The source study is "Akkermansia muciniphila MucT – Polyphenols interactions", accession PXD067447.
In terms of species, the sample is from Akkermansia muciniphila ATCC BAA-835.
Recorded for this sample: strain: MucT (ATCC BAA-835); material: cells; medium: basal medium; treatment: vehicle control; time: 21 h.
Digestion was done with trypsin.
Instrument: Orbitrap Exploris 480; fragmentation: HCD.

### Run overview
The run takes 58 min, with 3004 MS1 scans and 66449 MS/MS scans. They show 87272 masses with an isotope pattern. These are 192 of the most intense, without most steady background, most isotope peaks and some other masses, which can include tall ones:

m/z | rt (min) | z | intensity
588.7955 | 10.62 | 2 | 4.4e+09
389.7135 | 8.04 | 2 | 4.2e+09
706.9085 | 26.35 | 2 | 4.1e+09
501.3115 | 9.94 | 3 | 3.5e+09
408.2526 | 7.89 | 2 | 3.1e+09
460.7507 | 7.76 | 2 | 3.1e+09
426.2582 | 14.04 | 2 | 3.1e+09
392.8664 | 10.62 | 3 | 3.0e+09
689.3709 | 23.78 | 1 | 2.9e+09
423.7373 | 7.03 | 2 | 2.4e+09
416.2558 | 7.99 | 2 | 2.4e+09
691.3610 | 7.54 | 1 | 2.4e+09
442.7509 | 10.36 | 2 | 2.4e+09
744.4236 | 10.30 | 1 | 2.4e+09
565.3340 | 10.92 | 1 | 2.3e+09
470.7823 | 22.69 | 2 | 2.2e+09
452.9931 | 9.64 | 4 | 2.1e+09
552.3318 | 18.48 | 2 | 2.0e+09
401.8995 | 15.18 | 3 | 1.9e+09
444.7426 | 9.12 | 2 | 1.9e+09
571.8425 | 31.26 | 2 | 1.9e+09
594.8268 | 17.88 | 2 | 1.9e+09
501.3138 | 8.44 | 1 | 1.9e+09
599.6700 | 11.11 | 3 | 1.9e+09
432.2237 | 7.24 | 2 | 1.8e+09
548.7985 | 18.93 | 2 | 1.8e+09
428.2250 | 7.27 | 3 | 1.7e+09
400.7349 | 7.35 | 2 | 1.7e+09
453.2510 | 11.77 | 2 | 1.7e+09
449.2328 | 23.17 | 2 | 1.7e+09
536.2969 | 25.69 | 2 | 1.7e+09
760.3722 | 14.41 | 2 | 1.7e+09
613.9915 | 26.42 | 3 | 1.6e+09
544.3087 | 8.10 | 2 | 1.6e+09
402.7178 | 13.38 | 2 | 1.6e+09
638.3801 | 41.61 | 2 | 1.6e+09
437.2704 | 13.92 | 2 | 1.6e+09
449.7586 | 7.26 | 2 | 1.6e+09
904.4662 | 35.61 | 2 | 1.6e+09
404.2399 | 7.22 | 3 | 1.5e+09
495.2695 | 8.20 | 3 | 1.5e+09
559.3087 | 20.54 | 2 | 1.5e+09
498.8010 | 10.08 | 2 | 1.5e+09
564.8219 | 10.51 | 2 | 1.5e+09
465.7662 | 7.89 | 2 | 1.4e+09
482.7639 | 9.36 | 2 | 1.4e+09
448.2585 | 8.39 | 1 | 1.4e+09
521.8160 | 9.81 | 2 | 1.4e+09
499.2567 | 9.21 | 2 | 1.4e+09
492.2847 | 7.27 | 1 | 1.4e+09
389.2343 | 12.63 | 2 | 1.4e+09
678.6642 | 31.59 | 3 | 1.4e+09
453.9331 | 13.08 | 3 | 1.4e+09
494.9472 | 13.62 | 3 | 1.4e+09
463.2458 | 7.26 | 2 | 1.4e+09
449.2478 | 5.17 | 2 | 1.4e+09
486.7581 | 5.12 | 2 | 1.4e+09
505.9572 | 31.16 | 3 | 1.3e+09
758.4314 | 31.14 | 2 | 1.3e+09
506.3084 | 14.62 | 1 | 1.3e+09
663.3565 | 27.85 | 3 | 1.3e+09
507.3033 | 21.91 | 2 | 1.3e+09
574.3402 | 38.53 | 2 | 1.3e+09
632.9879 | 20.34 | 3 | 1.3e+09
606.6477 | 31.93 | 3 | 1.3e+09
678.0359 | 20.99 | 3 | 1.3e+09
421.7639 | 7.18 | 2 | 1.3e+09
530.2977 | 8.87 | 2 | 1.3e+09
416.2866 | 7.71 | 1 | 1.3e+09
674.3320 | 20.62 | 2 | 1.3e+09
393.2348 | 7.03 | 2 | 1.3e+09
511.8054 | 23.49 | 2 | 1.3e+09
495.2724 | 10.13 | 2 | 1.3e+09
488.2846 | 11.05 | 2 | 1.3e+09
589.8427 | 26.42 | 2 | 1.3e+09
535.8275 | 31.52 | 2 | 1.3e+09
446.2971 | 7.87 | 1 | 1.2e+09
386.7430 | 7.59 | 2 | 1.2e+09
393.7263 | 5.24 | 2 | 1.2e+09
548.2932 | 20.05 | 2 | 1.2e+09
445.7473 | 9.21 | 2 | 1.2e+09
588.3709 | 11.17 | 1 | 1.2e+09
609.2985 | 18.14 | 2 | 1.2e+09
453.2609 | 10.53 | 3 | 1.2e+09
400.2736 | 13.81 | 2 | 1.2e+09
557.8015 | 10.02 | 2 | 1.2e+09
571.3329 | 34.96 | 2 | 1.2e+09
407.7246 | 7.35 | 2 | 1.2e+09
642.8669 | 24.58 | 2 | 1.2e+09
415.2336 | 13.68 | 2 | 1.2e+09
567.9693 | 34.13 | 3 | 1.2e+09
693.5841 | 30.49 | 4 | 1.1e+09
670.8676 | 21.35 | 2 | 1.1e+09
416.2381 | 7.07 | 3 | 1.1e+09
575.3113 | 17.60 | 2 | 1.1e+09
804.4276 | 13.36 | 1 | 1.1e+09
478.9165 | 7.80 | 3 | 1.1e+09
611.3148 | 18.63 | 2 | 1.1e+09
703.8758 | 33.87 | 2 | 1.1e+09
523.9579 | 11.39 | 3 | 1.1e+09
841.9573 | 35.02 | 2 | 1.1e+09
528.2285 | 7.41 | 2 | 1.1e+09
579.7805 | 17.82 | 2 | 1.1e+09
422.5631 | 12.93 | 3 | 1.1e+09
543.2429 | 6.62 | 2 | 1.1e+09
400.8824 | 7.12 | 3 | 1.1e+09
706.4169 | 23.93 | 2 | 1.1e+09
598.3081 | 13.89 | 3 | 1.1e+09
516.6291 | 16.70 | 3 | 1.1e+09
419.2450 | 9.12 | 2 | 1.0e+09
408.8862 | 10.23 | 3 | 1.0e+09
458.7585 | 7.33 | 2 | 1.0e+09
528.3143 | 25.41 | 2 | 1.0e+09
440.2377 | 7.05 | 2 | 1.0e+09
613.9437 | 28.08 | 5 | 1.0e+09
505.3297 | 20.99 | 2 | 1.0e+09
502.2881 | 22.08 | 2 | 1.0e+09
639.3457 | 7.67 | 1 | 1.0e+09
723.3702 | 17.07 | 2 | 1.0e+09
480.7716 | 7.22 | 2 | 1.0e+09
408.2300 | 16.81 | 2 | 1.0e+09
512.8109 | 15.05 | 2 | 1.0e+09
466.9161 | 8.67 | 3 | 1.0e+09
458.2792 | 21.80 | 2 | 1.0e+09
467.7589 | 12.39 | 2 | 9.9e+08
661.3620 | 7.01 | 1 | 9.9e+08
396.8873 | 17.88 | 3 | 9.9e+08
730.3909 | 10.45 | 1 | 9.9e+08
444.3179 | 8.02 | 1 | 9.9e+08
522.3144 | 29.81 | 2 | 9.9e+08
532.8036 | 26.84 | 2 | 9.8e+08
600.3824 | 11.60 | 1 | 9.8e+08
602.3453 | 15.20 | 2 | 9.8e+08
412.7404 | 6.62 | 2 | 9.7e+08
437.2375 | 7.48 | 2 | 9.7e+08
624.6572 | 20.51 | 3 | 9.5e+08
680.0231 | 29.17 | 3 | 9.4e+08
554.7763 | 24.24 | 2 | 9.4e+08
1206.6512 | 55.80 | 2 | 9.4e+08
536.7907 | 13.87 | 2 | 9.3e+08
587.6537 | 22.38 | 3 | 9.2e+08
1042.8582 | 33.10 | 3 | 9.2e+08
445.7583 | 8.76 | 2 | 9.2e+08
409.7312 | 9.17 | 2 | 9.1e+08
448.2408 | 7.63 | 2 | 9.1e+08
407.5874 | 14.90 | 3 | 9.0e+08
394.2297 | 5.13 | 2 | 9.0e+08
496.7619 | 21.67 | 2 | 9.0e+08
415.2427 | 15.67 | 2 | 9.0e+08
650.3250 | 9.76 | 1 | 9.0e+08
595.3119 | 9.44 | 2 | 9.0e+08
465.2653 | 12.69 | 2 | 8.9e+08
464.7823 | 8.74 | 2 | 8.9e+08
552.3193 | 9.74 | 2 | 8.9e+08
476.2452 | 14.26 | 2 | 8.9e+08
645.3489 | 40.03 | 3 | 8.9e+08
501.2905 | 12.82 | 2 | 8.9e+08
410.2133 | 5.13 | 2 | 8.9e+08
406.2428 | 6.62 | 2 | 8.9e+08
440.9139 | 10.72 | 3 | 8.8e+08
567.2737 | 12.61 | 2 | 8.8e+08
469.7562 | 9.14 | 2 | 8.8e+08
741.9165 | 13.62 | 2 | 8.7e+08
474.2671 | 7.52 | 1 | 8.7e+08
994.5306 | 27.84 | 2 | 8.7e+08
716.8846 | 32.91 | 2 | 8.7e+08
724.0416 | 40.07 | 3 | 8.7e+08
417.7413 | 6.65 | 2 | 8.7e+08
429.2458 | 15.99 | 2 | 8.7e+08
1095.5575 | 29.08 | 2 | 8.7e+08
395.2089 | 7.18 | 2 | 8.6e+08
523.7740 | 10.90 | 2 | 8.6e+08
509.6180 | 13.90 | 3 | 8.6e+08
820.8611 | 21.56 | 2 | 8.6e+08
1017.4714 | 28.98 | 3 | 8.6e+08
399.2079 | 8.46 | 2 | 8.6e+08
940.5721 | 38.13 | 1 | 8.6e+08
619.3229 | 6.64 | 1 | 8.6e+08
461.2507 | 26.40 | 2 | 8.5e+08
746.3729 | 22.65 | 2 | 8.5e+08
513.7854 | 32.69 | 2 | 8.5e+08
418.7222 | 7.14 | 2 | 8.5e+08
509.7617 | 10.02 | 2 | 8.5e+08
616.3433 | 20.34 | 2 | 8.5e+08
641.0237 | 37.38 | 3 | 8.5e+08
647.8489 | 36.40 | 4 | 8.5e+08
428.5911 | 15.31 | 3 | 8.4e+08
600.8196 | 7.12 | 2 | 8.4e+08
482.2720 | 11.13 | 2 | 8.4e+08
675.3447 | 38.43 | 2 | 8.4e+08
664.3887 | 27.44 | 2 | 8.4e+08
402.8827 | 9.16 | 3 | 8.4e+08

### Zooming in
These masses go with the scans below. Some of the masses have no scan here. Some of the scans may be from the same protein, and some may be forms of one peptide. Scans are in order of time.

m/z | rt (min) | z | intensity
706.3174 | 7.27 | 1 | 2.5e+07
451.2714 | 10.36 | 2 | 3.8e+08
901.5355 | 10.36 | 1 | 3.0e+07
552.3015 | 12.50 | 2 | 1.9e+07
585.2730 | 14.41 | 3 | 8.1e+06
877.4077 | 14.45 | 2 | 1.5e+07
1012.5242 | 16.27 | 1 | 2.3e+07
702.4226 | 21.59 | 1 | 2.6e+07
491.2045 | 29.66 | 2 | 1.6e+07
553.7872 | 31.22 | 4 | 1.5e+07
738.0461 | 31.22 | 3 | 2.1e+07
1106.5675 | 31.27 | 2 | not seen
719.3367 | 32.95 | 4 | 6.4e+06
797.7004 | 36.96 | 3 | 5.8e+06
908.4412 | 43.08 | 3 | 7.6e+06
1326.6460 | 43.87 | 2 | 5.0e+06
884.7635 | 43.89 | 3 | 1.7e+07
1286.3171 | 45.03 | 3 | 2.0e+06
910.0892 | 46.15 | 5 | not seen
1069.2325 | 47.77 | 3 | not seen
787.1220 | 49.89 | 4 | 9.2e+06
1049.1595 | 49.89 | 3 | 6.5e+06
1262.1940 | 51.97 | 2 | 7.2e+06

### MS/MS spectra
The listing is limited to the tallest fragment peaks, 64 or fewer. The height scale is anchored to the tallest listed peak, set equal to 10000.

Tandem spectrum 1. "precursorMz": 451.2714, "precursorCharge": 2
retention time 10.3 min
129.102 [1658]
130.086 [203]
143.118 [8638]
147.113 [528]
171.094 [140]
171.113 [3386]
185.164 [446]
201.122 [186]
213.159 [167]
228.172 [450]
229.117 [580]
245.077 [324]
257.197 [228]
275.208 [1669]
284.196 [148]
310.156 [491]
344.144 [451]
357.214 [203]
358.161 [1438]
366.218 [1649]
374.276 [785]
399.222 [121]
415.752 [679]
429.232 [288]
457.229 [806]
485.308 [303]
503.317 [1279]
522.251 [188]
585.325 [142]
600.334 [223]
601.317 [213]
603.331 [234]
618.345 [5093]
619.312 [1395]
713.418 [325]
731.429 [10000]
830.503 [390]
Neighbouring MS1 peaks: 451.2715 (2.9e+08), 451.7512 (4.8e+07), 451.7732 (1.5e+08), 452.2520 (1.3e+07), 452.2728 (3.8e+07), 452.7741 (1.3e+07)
Likeliest peptide: AVIDEVKK
ID confidence: 0.99
From: NADH dehydrogenase (Quinone) (Amuc_1612, B2ULY8)
Peaks accounted for:
* 129.10 = y1-18
* 130.09 = y1-17
* 143.12 = a2
* 147.11 = y1
* 171.11 = b2
* 185.16 = int. VI-28
* 201.12 = int. ID-28
* 213.16 = int. VI
* 228.17 = int. VK
* 229.12 = int. ID
* 245.08 = int. DE
* 257.20 = y2-18
* 275.21 = y2
* 284.20 = b3
* 344.14 = int. DEV
* 357.21 = y6-18(2+)
* 358.16 = int. IDE
* 366.22 = y6(2+)
* 374.28 = y3
* 399.22 = b4
* 415.75 = y7(2+)
* 457.23 = int. VIDE
* 485.31 = y4-18
* 503.32 = y4
* 600.33 = y5-18
* 601.32 = y5-17
* 618.35 = y5
* 713.42 = y6-18
* 731.43 = y6
* 830.50 = y7

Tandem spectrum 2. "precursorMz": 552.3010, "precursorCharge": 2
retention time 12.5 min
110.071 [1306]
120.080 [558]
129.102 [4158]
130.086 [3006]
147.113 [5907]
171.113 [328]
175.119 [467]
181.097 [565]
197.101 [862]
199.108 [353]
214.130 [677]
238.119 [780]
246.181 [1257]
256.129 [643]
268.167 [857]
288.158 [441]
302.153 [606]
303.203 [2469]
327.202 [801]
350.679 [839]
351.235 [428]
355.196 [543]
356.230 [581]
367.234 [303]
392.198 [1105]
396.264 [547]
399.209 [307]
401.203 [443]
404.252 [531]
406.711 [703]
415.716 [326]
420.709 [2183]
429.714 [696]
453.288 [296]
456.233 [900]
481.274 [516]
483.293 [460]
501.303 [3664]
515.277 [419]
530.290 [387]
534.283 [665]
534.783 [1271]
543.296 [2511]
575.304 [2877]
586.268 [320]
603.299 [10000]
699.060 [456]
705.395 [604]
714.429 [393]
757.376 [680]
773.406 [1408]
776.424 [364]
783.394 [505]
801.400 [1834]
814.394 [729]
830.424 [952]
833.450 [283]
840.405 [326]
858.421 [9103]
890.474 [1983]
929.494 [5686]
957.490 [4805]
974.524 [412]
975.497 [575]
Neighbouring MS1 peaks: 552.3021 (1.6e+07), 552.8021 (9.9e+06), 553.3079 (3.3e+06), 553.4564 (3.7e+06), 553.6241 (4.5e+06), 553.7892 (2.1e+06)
Likeliest peptide: GRGGAGFPTGVK
ID confidence: 0.99
From: NADH dehydrogenase (Quinone) (Amuc_1612, B2ULY8)
Peaks accounted for:
* 120.08 = immonium F
* 129.10 = y1-18
* 130.09 = y1-17
* 147.11 = y1
* 171.11 = int. PT-28
* 181.10 = int. PT-18
* 197.10 = b2-17
* 199.11 = int. PT
* 214.13 = b2
* 238.12 = int. PTG-18
* 246.18 = y2
* 256.13 = int. PTG
* 302.15 = b7(2+)
* 303.20 = y3
* 350.68 = b8(2+)
* 355.20 = int. PTGV
* 392.20 = b9-18(2+)
* 399.21 = b5
* 401.20 = b9(2+)
* 404.25 = y4
* 420.71 = b10-18(2+)
* 429.71 = b10(2+)
* 456.23 = b6
* 483.29 = y5-18
* 501.30 = y5
* 515.28 = y11-17(2+)
* 543.30 = precursor-18(2+)
* 575.30 = a7
* 586.27 = b7-17
* 603.30 = b7
* 705.40 = y7
* 773.41 = a9
* 776.42 = y8
* 783.39 = b9-18
* 801.40 = b9
* 830.42 = a10
* 833.45 = y9
* 840.41 = b10-18
* 858.42 = b10
* 890.47 = y10
* 929.49 = a11
* 957.49 = b11

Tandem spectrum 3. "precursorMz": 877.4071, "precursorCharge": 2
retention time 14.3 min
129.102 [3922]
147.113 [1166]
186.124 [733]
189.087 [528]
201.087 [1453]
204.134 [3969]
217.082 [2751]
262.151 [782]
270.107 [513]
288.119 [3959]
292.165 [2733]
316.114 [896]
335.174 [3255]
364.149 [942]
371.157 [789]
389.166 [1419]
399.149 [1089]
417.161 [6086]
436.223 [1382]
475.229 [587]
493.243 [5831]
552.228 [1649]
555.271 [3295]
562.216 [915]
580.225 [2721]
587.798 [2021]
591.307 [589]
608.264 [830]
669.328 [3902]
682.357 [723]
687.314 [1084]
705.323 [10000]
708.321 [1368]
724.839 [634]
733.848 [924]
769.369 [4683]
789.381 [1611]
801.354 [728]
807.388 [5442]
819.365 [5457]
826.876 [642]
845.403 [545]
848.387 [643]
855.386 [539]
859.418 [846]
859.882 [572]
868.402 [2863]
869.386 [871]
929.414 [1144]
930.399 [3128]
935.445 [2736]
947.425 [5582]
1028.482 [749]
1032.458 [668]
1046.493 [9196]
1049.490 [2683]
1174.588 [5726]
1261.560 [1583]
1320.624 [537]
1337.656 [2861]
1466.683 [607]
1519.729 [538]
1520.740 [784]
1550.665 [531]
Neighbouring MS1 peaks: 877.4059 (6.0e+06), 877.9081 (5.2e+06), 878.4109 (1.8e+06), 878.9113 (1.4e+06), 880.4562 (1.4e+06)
Likeliest peptide: TDAEYKVQNPDGTMGK
ID confidence: 0.99
From: NADH dehydrogenase (Quinone) (Amuc_1612, B2ULY8)
Peaks accounted for:
* 129.10 = y1-18
* 147.11 = y1
* 186.12 = y2-18
* 189.09 = a2
* 201.09 = int. AE
* 204.13 = y2
* 217.08 = b2
* 270.11 = b3-18
* 288.12 = b3
* 292.17 = int. YK
* 316.11 = int. DAE
* 335.17 = y3
* 364.15 = int. AEY
* 371.16 = int. PDGT
* 389.17 = a4
* 399.15 = b4-18
* 417.16 = b4
* 436.22 = y4
* 475.23 = y5-18
* 493.24 = y5
* 552.23 = a5
* 562.22 = b5-18
* 580.23 = b5
* 587.80 = y11(2+)
* 669.33 = y12(2+)
* 687.31 = y7-18
* 705.32 = y7
* 708.32 = b6
* 724.84 = y13-18(2+)
* 733.85 = y13(2+)
* 769.37 = y14(2+)
* 789.38 = b7-18
* 801.35 = y8-18
* 807.39 = b7
* 819.37 = y8
* 826.88 = y15(2+)
* 868.40 = precursor-18(2+)
* 929.41 = y9-18
* 930.40 = y9-17
* 935.45 = b8
* 947.43 = y9
* 1028.48 = y10-18
* 1032.46 = b9-17
* 1046.49 = y10
* 1049.49 = b9
* 1174.59 = y11
* 1261.56 = b11
* 1320.62 = y12-17
* 1337.66 = y12
* 1466.68 = y13
* 1519.73 = y14-18
* 1520.74 = y14-18 isotope
* 1550.67 = b14

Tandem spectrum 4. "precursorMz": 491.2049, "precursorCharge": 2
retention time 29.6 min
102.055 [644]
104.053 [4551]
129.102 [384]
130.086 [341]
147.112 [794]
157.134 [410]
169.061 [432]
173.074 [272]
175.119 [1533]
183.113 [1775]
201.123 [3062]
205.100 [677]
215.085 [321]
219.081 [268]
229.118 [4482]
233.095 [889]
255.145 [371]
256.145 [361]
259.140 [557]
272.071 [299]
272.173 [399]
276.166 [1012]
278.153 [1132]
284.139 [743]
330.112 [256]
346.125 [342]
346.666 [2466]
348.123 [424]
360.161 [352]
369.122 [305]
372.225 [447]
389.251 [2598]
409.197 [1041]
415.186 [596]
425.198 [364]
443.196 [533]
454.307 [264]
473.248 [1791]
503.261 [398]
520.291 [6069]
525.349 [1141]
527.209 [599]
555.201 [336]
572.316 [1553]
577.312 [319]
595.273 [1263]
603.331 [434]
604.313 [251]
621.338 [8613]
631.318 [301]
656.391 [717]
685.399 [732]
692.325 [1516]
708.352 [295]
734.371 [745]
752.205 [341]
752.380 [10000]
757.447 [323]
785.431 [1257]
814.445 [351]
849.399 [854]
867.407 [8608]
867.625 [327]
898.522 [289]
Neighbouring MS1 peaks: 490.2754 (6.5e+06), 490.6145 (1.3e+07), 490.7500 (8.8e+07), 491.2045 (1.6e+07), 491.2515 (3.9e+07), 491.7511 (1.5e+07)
Likeliest peptide: EGCPWMMK
ID confidence: 0.99
From: NADH dehydrogenase (Quinone) (Amuc_1612, B2ULY8)
Peaks accounted for:
* 102.06 = a1
* 104.05 = immonium M
* 129.10 = y1-18
* 130.09 = y1-17
* 147.11 = y1
* 169.06 = b2-18
* 272.07 = b3-18
* 278.15 = y2
* 346.67 = y5(2+)
* 369.12 = b4-18
* 409.20 = y3
* 555.20 = b5-18
* 595.27 = y4
* 692.33 = y5
Probable co-eluting peptide: RLALAMELVSNPR (3+, m/z 490.61): y1 175.12, y2 272.17, y4 473.25, b5 525.35, y5 572.32, b6 656.39, y6 685.40, b7 785.43, y7 814.45, b8 898.52

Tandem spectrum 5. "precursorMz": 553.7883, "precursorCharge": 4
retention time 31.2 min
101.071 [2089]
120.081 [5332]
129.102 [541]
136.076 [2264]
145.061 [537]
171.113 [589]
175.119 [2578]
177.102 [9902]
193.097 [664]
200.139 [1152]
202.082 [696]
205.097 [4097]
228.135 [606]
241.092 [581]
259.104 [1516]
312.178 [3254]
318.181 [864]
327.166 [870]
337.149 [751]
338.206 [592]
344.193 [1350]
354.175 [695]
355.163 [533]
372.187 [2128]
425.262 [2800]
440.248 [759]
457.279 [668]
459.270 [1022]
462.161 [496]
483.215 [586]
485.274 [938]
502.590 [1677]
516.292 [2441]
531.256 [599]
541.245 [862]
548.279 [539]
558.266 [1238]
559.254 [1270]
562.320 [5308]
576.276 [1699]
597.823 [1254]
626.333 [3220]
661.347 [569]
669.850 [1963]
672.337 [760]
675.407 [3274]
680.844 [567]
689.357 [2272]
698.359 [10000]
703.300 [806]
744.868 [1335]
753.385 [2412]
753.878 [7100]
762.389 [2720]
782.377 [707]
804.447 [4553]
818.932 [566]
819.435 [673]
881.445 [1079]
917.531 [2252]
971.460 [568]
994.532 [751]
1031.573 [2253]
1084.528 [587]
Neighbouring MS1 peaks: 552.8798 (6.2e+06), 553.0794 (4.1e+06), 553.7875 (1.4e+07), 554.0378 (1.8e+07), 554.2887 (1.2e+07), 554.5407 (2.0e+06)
Likeliest peptide: GFLGSNIQGSGYNLEIHLHR
ID confidence: 0.99
From: NADH dehydrogenase (Quinone) (Amuc_1612, B2ULY8)
Peaks accounted for:
* 101.07 = immonium Q
* 120.08 = immonium F
* 136.08 = immonium Y
* 145.06 = int. GS
* 171.11 = int. LG
* 175.12 = y1
* 177.10 = a2
* 200.14 = int. NI-28
* 202.08 = int. SN
* 205.10 = b2
* 228.14 = int. NI
* 241.09 = int. GSN-18
* 259.10 = int. GSN
* 312.18 = y2
* 318.18 = b3
* 338.21 = y5(2+)
* 372.19 = int. LGSN
* 425.26 = y3
* 459.27 = y7(2+)
* 516.29 = y8(2+)
* 548.28 = a6
* 558.27 = b6-18
* 559.25 = b6-17
* 562.32 = y4
* 576.28 = b6
* 597.82 = y9(2+)
* 626.33 = y10(2+)
* 669.85 = y11(2+)
* 672.34 = b7-17
* 675.41 = y5
* 689.36 = b7
* 698.36 = y12(2+)
* 753.39 = y13-18(2+)
* 753.88 = y13-17(2+)
* 762.39 = y13(2+)
* 804.45 = y6
* 818.93 = y14(2+)
* 819.44 = y14(2+) isotope
* 917.53 = y7
* 1031.57 = y8

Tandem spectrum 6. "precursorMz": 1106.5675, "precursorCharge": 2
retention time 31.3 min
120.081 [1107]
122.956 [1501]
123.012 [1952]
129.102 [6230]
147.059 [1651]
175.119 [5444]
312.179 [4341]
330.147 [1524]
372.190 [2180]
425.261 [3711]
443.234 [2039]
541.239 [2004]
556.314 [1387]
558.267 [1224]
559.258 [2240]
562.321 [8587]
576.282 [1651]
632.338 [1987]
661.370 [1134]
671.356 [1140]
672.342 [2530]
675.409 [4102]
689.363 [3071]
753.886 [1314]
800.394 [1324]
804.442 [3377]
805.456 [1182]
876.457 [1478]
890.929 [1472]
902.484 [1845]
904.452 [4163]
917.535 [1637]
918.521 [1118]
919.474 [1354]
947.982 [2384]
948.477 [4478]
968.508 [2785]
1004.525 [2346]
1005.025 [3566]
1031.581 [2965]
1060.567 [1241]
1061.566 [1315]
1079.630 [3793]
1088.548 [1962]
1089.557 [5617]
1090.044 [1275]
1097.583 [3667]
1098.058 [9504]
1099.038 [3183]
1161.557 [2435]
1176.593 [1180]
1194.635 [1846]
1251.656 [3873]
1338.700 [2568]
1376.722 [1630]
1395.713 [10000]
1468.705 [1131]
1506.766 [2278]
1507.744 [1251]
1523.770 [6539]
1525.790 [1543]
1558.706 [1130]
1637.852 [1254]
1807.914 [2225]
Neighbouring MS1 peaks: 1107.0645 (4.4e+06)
Same neutral mass as scan 5, in a different charge state and at about the same time. The peaks in common include that scan's y1, y2, y3, y4, y5, y6, y7 and y8.
Likeliest peptide: GFLGSNIQGSGYNLEIHLHR
ID confidence: 0.99
From: NADH dehydrogenase (Quinone) (Amuc_1612, B2ULY8)
Peaks accounted for:
* 120.08 = immonium F
* 175.12 = y1
* 312.18 = y2
* 372.19 = int. LGSN
* 425.26 = y3
* 558.27 = b6-18
* 559.26 = b6-17
* 562.32 = y4
* 576.28 = b6
* 661.37 = a7
* 671.36 = b7-18
* 672.34 = b7-17
* 675.41 = y5
* 689.36 = b7
* 753.89 = y13-17(2+)
* 800.39 = b8-17
* 804.44 = y6
* 917.54 = y7
* 919.47 = y16(2+)
* 947.98 = y17(2+)
* 948.48 = y17(2+) isotope
* 1004.53 = y18(2+)
* 1005.03 = y18(2+) isotope
* 1031.58 = y8
* 1097.58 = precursor-18(2+)
* 1098.06 = precursor-17(2+)
* 1194.64 = y9
* 1251.66 = y10
* 1338.70 = y11
* 1395.71 = y12
* 1506.77 = y13-17
* 1523.77 = y13

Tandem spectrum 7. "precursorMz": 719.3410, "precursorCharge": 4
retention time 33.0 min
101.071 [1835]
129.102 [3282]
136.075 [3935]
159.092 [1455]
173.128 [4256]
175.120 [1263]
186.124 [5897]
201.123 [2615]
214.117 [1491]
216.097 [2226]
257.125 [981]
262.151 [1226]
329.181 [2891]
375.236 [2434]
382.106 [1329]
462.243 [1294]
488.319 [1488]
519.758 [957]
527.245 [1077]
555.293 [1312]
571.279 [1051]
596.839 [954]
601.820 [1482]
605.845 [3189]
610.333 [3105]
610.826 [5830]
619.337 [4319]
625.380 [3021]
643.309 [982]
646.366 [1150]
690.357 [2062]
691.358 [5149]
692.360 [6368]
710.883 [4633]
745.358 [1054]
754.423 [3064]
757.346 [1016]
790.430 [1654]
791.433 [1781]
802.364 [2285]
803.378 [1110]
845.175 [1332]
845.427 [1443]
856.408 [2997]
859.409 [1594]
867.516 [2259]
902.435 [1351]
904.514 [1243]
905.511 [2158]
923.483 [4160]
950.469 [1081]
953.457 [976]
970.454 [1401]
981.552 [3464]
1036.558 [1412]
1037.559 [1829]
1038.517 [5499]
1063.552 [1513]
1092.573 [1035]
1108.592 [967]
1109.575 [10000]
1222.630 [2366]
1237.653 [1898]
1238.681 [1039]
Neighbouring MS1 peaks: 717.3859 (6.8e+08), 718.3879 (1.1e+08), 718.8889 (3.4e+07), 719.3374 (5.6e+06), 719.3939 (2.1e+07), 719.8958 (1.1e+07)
Likeliest peptide: NVNREGWNTSIDCYLADGGYEELKK
ID confidence: 0.90
From: NADH dehydrogenase (Quinone) (Amuc_1612, B2ULY8)
Peaks accounted for:
* 129.10 = y1-18
* 136.08 = immonium Y
* 159.09 = immonium W
* 186.12 = a2
* 214.12 = b2
* 382.11 = int. DCY
* 462.24 = y8(2+)
* 519.76 = y9(2+)
* 527.25 = b9-18(2+)
* 646.37 = y5
* 791.43 = y6-18
* 802.36 = y14(2+)
* 856.41 = b7
* 902.44 = y16(2+)
* 923.48 = y8
* 970.45 = b8
* 1038.52 = y9
* 1222.63 = y11
Probable co-eluting peptide: SIQQNLEHILSR (2+, m/z 719.40): y1 175.12, b2 201.12, y2 262.15, b3 329.18, y3 375.24, y4 488.32, b5 571.28, y5 625.38, y6 754.42, b8 950.47, y8 981.55, b9 1063.55

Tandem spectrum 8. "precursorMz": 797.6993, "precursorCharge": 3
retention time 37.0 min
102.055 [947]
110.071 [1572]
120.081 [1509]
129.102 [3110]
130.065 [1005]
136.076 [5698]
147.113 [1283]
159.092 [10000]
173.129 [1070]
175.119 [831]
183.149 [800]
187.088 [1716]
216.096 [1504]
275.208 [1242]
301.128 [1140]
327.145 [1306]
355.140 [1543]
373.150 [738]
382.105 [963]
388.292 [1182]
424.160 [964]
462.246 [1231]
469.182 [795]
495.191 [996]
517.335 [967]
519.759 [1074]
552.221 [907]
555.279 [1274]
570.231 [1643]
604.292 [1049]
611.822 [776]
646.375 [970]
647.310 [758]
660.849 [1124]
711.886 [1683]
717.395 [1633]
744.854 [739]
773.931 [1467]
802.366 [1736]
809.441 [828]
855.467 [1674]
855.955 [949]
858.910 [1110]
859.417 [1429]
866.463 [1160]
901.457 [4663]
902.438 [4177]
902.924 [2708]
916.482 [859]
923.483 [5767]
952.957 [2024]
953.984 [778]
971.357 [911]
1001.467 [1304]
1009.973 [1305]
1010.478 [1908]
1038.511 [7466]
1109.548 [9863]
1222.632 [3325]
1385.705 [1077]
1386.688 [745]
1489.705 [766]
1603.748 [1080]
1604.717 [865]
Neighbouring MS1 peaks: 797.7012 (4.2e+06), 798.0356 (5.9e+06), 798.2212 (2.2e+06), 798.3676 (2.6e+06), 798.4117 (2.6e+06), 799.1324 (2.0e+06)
Relative to scan 7, the neutral mass is about 483.26 Da lighter. Recurring here: scan 7's y5, y8, y8(2+), y9, y9(2+), y11, y14(2+) and y16(2+). Shifted by that mass: that scan's b7 to 373.15 (b3 here).
Likeliest peptide: EGWNTSIDCYLADGGYEELKK
ID confidence: 0.99
From: NADH dehydrogenase (Quinone) (Amuc_1612, B2ULY8)
Peaks accounted for:
* 102.06 = a1
* 129.10 = y1-18
* 136.08 = immonium Y
* 147.11 = y1
* 159.09 = immonium W
* 216.10 = int. NT
* 275.21 = y2
* 301.13 = int. WN
* 355.14 = b3-18
* 373.15 = b3
* 382.11 = int. DCY
* 388.29 = y3
* 462.25 = y8(2+)
* 469.18 = b4-18
* 495.19 = int. IDCY
* 517.34 = y4
* 519.76 = y9(2+)
* 555.28 = y10(2+)
* 570.23 = b5-18
* 611.82 = y11(2+)
* 646.38 = y5
* 744.85 = y13(2+)
* 802.37 = y14(2+)
* 809.44 = y6
* 858.91 = y15(2+)
* 859.42 = y15(2+) isotope
* 866.46 = y7
* 902.44 = y16(2+)
* 923.48 = y8
* 952.96 = y17(2+)
* 1001.47 = y18-17(2+)
* 1009.97 = y18(2+)
* 1010.48 = y18(2+) isotope
* 1038.51 = y9
* 1109.55 = y10
* 1222.63 = y11
* 1385.71 = y12
* 1603.75 = y14

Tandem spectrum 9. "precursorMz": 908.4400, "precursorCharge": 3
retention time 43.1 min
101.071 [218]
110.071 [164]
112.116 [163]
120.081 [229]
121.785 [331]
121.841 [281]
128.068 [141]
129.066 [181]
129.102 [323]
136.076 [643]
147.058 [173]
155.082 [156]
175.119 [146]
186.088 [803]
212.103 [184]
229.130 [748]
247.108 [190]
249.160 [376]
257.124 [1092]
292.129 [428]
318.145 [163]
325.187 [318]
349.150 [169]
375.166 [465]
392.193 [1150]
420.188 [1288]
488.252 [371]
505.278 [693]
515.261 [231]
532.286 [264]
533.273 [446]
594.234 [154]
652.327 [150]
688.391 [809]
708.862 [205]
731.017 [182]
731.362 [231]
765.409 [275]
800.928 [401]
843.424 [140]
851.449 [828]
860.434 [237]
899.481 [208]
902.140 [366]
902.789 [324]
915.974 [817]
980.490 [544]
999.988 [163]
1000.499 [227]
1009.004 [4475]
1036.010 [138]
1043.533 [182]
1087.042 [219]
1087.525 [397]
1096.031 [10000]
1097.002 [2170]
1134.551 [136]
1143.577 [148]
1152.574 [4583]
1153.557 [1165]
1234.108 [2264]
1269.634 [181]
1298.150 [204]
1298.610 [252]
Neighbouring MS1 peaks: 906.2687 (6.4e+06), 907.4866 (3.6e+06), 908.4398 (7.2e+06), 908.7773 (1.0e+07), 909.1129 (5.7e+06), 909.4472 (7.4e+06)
Likeliest peptide: GAGAYIC(+71.04)GEETALLNSLEGDRPYPR
ID confidence: 0.90
From: NADH dehydrogenase (Quinone) (Amuc_1612, B2ULY8)
Peaks accounted for:
* 101.07 = a2
* 129.07 = b2
* 136.08 = immonium Y
* 175.12 = y1
* 186.09 = b3
* 229.13 = a4
* 257.12 = b4
* 292.13 = int. GAY
* 392.19 = a5
* 420.19 = b5
* 505.28 = a6
* 515.26 = b6-18
* 532.29 = y4
* 533.27 = b6
* 652.33 = y11(2+)
* 688.39 = y5
* 708.86 = y12(2+)
* 765.41 = y13(2+)
* 800.93 = y14(2+)
* 851.45 = y15(2+)
* 860.43 = y7
* 915.97 = y16(2+)
* 980.49 = y17(2+)
* 999.99 = y18-18(2+)
* 1000.50 = y18-17(2+)
* 1009.00 = y18(2+)
* 1087.53 = b21-18(2+)
* 1096.03 = y19(2+)
* 1143.58 = y20-18(2+)
* 1152.57 = y20(2+)
* 1234.11 = y21(2+)
* 1269.63 = y22(2+)

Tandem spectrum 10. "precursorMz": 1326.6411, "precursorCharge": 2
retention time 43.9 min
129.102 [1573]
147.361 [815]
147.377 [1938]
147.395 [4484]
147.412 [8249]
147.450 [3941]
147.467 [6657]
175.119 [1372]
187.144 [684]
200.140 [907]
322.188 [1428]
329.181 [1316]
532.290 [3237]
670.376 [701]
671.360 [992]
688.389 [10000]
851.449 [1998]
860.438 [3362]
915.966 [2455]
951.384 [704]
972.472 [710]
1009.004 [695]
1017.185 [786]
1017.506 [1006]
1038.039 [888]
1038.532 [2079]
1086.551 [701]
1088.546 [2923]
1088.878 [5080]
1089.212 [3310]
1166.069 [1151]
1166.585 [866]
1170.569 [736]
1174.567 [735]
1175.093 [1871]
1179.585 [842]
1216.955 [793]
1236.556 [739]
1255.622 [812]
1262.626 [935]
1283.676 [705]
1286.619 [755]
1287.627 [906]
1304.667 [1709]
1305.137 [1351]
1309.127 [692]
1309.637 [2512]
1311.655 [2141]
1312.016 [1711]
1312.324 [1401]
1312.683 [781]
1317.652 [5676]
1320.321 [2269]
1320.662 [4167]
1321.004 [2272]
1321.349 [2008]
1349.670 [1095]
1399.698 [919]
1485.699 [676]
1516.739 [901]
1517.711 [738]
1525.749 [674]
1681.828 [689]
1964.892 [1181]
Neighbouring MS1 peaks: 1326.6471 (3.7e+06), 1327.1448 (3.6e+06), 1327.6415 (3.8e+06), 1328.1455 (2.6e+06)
Compared with scan 9, the neutral mass is about 71.03 Da lighter. Recurring here: scan 9's y1, y4, y5, y7, y15(2+), y16(2+) and y18(2+).
Likeliest peptide: GAGAYICGEETALLNSLEGDRPYPR
ID confidence: 0.90
From: NADH dehydrogenase (Quinone) (Amuc_1612, B2ULY8)
Peaks accounted for:
* 175.12 = y1
* 532.29 = y4
* 671.36 = y5-17
* 688.39 = y5
* 851.45 = y15(2+)
* 860.44 = y7
* 915.97 = y16(2+)
* 951.38 = b10
* 1009.00 = y18(2+)
* 1236.56 = b13
* 1286.62 = y11-17
* 1287.63 = y11-17 isotope
* 1399.70 = y12-17
* 1964.89 = b20

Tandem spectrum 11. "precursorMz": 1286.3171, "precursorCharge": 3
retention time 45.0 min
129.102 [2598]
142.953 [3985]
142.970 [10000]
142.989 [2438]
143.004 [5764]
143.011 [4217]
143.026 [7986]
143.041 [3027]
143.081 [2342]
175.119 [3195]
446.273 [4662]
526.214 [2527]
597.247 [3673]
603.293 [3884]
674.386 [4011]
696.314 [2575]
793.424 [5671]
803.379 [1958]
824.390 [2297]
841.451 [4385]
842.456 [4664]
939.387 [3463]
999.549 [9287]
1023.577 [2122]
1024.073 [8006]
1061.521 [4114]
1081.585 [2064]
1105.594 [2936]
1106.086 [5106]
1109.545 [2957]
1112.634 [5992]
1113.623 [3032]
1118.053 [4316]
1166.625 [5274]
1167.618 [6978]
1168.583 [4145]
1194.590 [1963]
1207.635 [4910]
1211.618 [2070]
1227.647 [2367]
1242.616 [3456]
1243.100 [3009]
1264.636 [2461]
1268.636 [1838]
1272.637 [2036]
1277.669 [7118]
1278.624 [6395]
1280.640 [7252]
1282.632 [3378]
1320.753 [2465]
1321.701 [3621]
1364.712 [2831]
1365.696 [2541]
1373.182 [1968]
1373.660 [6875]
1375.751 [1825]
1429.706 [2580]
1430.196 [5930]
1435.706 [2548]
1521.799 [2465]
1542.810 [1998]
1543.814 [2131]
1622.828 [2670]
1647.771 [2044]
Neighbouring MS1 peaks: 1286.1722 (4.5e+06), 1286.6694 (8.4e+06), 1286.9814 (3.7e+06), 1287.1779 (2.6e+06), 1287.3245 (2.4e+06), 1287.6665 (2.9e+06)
Likeliest peptide: VMRTDAEYKVQNPDGTMGKITFFDIPLDLDSIAR
ID confidence: 0.90
From: NADH dehydrogenase (Quinone) (Amuc_1612, B2ULY8)
Peaks accounted for:
* 175.12 = y1
* 446.27 = y4
* 603.29 = b5
* 674.39 = y6
* 803.38 = b7
* 824.39 = b14(2+)
* 999.55 = y9
* 1061.52 = b19(2+)
* 1105.59 = y20(2+)
* 1106.09 = y20(2+) isotope
* 1109.55 = b20-17(2+)
* 1112.63 = y10
* 1118.05 = b20(2+)
* 1168.58 = b21(2+)
* 1211.62 = y22(2+)
* 1227.65 = y11
* 1268.64 = y23(2+)
* 1280.64 = precursor-17(3+)
* 1373.18 = y25-18(2+)
* 1429.71 = b25(2+)
* 1430.20 = b25(2+) isotope
* 1435.71 = b12
* 1521.80 = y13
* 1622.83 = y14
* 1647.77 = b14

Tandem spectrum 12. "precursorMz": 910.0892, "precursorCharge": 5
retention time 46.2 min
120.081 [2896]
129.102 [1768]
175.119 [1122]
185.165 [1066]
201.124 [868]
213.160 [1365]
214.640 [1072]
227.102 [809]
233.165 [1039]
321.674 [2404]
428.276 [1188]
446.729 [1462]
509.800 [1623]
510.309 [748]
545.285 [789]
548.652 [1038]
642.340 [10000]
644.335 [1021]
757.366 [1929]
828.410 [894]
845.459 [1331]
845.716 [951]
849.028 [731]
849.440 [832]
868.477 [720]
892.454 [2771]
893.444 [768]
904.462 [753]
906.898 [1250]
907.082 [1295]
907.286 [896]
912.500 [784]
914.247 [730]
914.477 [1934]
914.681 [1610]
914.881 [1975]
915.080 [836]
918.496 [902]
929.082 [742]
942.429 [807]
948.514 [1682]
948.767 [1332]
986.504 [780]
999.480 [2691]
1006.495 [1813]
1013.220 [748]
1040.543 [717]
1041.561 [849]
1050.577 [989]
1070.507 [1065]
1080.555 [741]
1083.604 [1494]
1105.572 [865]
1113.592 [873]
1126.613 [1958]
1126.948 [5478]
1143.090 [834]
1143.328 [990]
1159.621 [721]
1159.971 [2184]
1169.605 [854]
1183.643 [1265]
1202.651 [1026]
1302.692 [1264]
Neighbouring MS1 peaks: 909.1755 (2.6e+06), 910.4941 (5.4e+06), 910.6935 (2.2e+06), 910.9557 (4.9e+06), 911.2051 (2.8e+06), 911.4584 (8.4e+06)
Likeliest peptide: no peptide assigned

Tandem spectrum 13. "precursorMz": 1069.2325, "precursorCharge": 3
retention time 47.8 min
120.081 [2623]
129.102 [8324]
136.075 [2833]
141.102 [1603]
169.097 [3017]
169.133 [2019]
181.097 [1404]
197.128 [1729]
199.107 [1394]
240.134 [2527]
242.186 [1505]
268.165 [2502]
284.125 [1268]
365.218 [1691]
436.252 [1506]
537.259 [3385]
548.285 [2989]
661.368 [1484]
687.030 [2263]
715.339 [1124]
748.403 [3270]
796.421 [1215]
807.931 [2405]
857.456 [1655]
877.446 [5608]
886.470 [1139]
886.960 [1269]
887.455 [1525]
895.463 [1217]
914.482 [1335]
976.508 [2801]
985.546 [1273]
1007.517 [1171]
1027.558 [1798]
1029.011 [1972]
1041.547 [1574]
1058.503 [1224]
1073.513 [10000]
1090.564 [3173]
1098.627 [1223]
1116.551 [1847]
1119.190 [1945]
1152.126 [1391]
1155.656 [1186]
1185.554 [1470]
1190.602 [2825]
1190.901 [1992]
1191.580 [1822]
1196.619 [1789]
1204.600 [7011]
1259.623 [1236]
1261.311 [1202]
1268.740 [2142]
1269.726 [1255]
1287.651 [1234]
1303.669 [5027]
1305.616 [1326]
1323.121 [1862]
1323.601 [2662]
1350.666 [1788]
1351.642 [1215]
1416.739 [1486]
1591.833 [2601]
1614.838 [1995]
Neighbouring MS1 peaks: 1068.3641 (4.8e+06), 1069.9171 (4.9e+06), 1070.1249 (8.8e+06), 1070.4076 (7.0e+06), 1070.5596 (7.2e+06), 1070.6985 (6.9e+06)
Likeliest peptide: IKPPYFPAAIGLYGCPTIVNNVESLC(+71.04)QVK
ID confidence: 0.70
From: NADH dehydrogenase (Quinone) (Amuc_1612, B2ULY8), if the peptide is right
Peaks accounted for:
* 120.08 = immonium F
* 129.10 = y1-18
* 136.08 = immonium Y
* 141.10 = int. PA-28
* 169.10 = int. PA
* 181.10 = int. PT-18
* 199.11 = int. PT
* 240.13 = int. PAA
* 242.19 = b2
* 537.26 = y9-17(2+)
* 548.29 = y4
* 661.37 = y5
* 748.40 = y6
* 796.42 = b15(2+)
* 807.93 = y14(2+)
* 877.45 = y7
* 886.47 = b17-18(2+)
* 886.96 = b17-17(2+)
* 887.46 = b17-17(2+) isotope
* 895.46 = b17(2+)
* 976.51 = y8
* 985.55 = b9
* 1073.51 = y9-17
* 1090.56 = y9
* 1098.63 = b10
* 1155.66 = b11
* 1204.60 = y10
* 1268.74 = b12
* 1303.67 = y11
* 1416.74 = y12
* 1591.83 = b15
* 1614.84 = y14

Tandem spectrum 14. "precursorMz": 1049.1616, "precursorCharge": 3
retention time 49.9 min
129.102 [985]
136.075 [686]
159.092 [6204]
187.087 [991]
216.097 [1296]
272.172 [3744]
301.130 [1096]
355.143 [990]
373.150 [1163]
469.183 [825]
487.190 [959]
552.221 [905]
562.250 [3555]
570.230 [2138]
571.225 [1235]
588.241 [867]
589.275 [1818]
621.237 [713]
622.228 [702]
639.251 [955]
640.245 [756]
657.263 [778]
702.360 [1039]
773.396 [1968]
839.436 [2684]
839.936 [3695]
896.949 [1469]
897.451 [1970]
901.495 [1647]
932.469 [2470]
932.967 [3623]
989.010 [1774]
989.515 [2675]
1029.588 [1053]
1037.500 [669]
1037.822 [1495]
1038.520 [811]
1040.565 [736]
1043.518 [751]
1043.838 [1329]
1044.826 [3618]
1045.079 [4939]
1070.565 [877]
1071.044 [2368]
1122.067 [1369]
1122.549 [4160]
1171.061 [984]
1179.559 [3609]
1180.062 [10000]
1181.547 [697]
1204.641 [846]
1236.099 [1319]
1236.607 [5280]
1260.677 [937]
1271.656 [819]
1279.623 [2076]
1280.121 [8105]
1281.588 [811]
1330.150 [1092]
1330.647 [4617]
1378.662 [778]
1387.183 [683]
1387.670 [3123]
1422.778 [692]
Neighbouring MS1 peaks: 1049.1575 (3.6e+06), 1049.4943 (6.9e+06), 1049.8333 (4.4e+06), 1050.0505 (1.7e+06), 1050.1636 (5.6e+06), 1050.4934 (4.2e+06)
Relative to scan 8, this peptide measures about 754.39 Da heavier. Recurring here: scan 8's b3. Shifted by that mass, divided by the ion's charge: that scan's y1 to 901.50 (y8 here), y2 to 1029.59 (y9 here), y8(2+) to 839.44 (y15(2+) here), y9(2+) to 896.95 (y16(2+) here), y10(2+) to 932.47 (y17(2+) here).
Likeliest peptide: EGWNTSIDCYLADGGYEELKKALGMEPR
ID confidence: 0.99
From: NADH dehydrogenase (Quinone) (Amuc_1612, B2ULY8)
Peaks accounted for:
* 136.08 = immonium Y
* 159.09 = immonium W
* 272.17 = y2
* 355.14 = b3-18
* 373.15 = b3
* 469.18 = b4-18
* 487.19 = b4
* 570.23 = b5-18
* 588.24 = b5
* 589.28 = y5
* 657.26 = b6-18
* 702.36 = y6
* 773.40 = y7
* 839.44 = y15(2+)
* 839.94 = y15(2+) isotope
* 896.95 = y16(2+)
* 897.45 = y16(2+) isotope
* 901.50 = y8
* 932.47 = y17(2+)
* 932.97 = y17(2+) isotope
* 989.01 = y18(2+)
* 989.52 = y18(2+) isotope
* 1029.59 = y9
* 1179.56 = y21(2+)
* 1180.06 = y21(2+) isotope
* 1236.10 = y22(2+)
* 1279.62 = y23(2+)
* 1330.15 = y24(2+)
* 1378.66 = y25-17(2+)

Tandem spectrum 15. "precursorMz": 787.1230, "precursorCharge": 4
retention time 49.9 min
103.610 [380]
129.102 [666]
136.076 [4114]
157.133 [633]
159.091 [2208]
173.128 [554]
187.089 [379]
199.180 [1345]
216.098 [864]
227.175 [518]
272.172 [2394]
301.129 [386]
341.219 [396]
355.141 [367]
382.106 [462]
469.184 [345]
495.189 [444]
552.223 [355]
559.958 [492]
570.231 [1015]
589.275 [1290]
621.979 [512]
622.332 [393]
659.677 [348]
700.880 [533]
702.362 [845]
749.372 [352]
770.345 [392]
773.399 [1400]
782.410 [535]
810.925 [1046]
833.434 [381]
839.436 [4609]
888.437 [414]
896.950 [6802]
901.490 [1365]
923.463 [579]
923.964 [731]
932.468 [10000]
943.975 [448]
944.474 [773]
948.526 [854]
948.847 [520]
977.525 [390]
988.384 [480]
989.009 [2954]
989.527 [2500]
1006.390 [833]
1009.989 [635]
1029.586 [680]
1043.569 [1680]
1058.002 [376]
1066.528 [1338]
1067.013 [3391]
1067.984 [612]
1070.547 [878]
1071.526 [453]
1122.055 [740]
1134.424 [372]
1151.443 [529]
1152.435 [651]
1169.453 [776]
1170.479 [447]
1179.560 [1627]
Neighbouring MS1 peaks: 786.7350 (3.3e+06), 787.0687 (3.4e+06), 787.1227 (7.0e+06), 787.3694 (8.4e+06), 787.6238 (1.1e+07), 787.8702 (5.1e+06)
The same neutral mass as scan 14, at another charge and at about the same time. Recurring here: scan 14's y7, y8, y9, y15(2+), y16(2+), y17(2+), y18(2+) and y21(2+).
Likeliest peptide: EGWNTSIDCYLADGGYEELKKALGMEPR
ID confidence: 0.99
From: NADH dehydrogenase (Quinone) (Amuc_1612, B2ULY8)
Peaks accounted for:
* 136.08 = immonium Y
* 159.09 = immonium W
* 216.10 = int. NT
* 272.17 = y2
* 301.13 = int. WN
* 355.14 = b3-18
* 382.11 = int. DCY
* 469.18 = b4-18
* 495.19 = int. IDCY
* 559.96 = y15(3+)
* 570.23 = b5-18
* 589.28 = y5
* 621.98 = y17(3+)
* 659.68 = y18(3+)
* 700.88 = y12(2+)
* 702.36 = y6
* 770.35 = b7-18
* 773.40 = y7
* 782.41 = y13(2+)
* 810.93 = y14(2+)
* 839.44 = y15(2+)
* 888.44 = y16-17(2+)
* 896.95 = y16(2+)
* 901.49 = y8
* 923.46 = y17-18(2+)
* 923.96 = y17-17(2+)
* 932.47 = y17(2+)
* 988.38 = b9-18
* 989.01 = y18(2+)
* 1006.39 = b9
* 1029.59 = y9
* 1070.55 = y19(2+)
* 1122.06 = y20(2+)
* 1151.44 = b10-18
* 1152.44 = b10-17
* 1169.45 = b10
* 1179.56 = y21(2+)

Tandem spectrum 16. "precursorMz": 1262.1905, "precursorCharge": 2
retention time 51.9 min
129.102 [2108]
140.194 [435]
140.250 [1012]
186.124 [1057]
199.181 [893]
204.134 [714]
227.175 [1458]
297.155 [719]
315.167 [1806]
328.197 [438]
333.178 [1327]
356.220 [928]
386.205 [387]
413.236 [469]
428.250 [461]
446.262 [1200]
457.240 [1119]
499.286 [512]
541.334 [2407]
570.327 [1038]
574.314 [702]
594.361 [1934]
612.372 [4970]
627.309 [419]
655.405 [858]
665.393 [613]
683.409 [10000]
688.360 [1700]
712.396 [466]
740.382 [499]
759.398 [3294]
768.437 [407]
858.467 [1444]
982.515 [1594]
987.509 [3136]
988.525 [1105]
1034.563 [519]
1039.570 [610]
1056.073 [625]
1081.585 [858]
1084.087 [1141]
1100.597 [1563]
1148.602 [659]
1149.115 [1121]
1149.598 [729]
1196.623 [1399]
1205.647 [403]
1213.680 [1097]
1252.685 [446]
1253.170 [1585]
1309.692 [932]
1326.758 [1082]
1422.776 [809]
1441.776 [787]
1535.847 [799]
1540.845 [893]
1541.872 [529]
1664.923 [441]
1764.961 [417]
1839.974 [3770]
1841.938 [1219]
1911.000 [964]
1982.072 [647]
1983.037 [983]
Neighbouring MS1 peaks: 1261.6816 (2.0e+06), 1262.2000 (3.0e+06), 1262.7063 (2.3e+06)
Likeliest peptide: ILEGKAAPSDVDLLIEVANQIEGK selected as M+1
ID confidence: 0.99
From: NADH dehydrogenase (Quinone) (Amuc_1612, B2ULY8)
Peaks accounted for:
* 129.10 = y1-18
* 186.12 = y2-18
* 199.18 = a2
* 204.13 = y2
* 227.18 = b2
* 315.17 = y3-18
* 328.20 = int. GKAA
* 333.18 = y3
* 356.22 = b3
* 386.21 = int. EGKA
* 413.24 = b4
* 428.25 = y4-18
* 446.26 = y4
* 541.33 = b5
* 574.31 = y5
* 594.36 = b6-18
* 612.37 = b6
* 665.39 = b7-18
* 683.41 = b7
* 688.36 = y6
* 712.40 = y13-18(2+)
* 759.40 = y7
* 768.44 = b15(2+)
* 858.47 = y8
* 982.52 = b10
* 987.51 = y9
* 1081.59 = b11
* 1084.09 = y21(2+)
* 1100.60 = y10
* 1148.60 = y22(2+)
* 1196.62 = b12
* 1213.68 = y11
* 1252.69 = precursor-18(2+)
* 1253.17 = precursor-17(2+)
* 1309.69 = b13
* 1326.76 = y12
* 1422.78 = b14
* 1441.78 = y13
* 1535.85 = b15
* 1540.85 = y14
* 1664.92 = b16
* 1839.97 = y17
* 1911.00 = y18
* 1982.07 = y19

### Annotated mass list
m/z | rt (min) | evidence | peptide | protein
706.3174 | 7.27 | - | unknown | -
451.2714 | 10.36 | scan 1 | AVIDEVKK | NADH dehydrogenase (Quinone) (B2ULY8)
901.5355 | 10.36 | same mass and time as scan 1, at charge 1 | AVIDEVKK | NADH dehydrogenase (Quinone) (B2ULY8)
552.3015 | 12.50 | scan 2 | GRGGAGFPTGVK | NADH dehydrogenase (Quinone) (B2ULY8)
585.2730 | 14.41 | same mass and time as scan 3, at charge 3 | TDAEYKVQNPDGTMGK | NADH dehydrogenase (Quinone) (B2ULY8)
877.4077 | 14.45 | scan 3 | TDAEYKVQNPDGTMGK | NADH dehydrogenase (Quinone) (B2ULY8)
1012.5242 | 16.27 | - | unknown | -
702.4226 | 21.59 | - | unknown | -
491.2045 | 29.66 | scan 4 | EGCPWMMK | NADH dehydrogenase (Quinone) (B2ULY8)
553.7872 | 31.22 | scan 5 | GFLGSNIQGSGYNLEIHLHR | NADH dehydrogenase (Quinone) (B2ULY8)
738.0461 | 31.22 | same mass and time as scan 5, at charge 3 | GFLGSNIQGSGYNLEIHLHR | NADH dehydrogenase (Quinone) (B2ULY8)
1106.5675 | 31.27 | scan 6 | GFLGSNIQGSGYNLEIHLHR | NADH dehydrogenase (Quinone) (B2ULY8)
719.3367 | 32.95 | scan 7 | NVNREGWNTSIDCYLADGGYEELKK | NADH dehydrogenase (Quinone) (B2ULY8)
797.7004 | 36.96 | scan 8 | EGWNTSIDCYLADGGYEELKK | NADH dehydrogenase (Quinone) (B2ULY8)
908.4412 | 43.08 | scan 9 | GAGAYIC(+71.04)GEETALLNSLEGDRPYPR | NADH dehydrogenase (Quinone) (B2ULY8)
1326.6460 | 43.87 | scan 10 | GAGAYICGEETALLNSLEGDRPYPR | NADH dehydrogenase (Quinone) (B2ULY8)
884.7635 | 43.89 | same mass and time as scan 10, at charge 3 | GAGAYICGEETALLNSLEGDRPYPR | NADH dehydrogenase (Quinone) (B2ULY8)
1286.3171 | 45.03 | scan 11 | VMRTDAEYKVQNPDGTMGKITFFDIPLDLDSIAR | NADH dehydrogenase (Quinone) (B2ULY8)
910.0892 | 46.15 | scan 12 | unknown | -
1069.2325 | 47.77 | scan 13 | IKPPYFPAAIGLYGCPTIVNNVESLC(+71.04)QVK (uncertain) | NADH dehydrogenase (Quinone) (B2ULY8), if the peptide is right
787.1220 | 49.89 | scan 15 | EGWNTSIDCYLADGGYEELKKALGMEPR | NADH dehydrogenase (Quinone) (B2ULY8)
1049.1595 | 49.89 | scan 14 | EGWNTSIDCYLADGGYEELKKALGMEPR | NADH dehydrogenase (Quinone) (B2ULY8)
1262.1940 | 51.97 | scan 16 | ILEGKAAPSDVDLLIEVANQIEGK selected as M+1 | NADH dehydrogenase (Quinone) (B2ULY8)

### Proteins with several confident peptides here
- Scans 1, 2, 3, 4, 5, 6, 7, 8, 9, 10, 11, 14, 15 and 16: 11 peptides of NADH dehydrogenase (Quinone) (Amuc_1612, B2ULY8). These scans cover residues 22-61, 66-77, 158-202, 305-338, 381-388 and 393-416 of its 466 residues. Scan 13 may belong here too.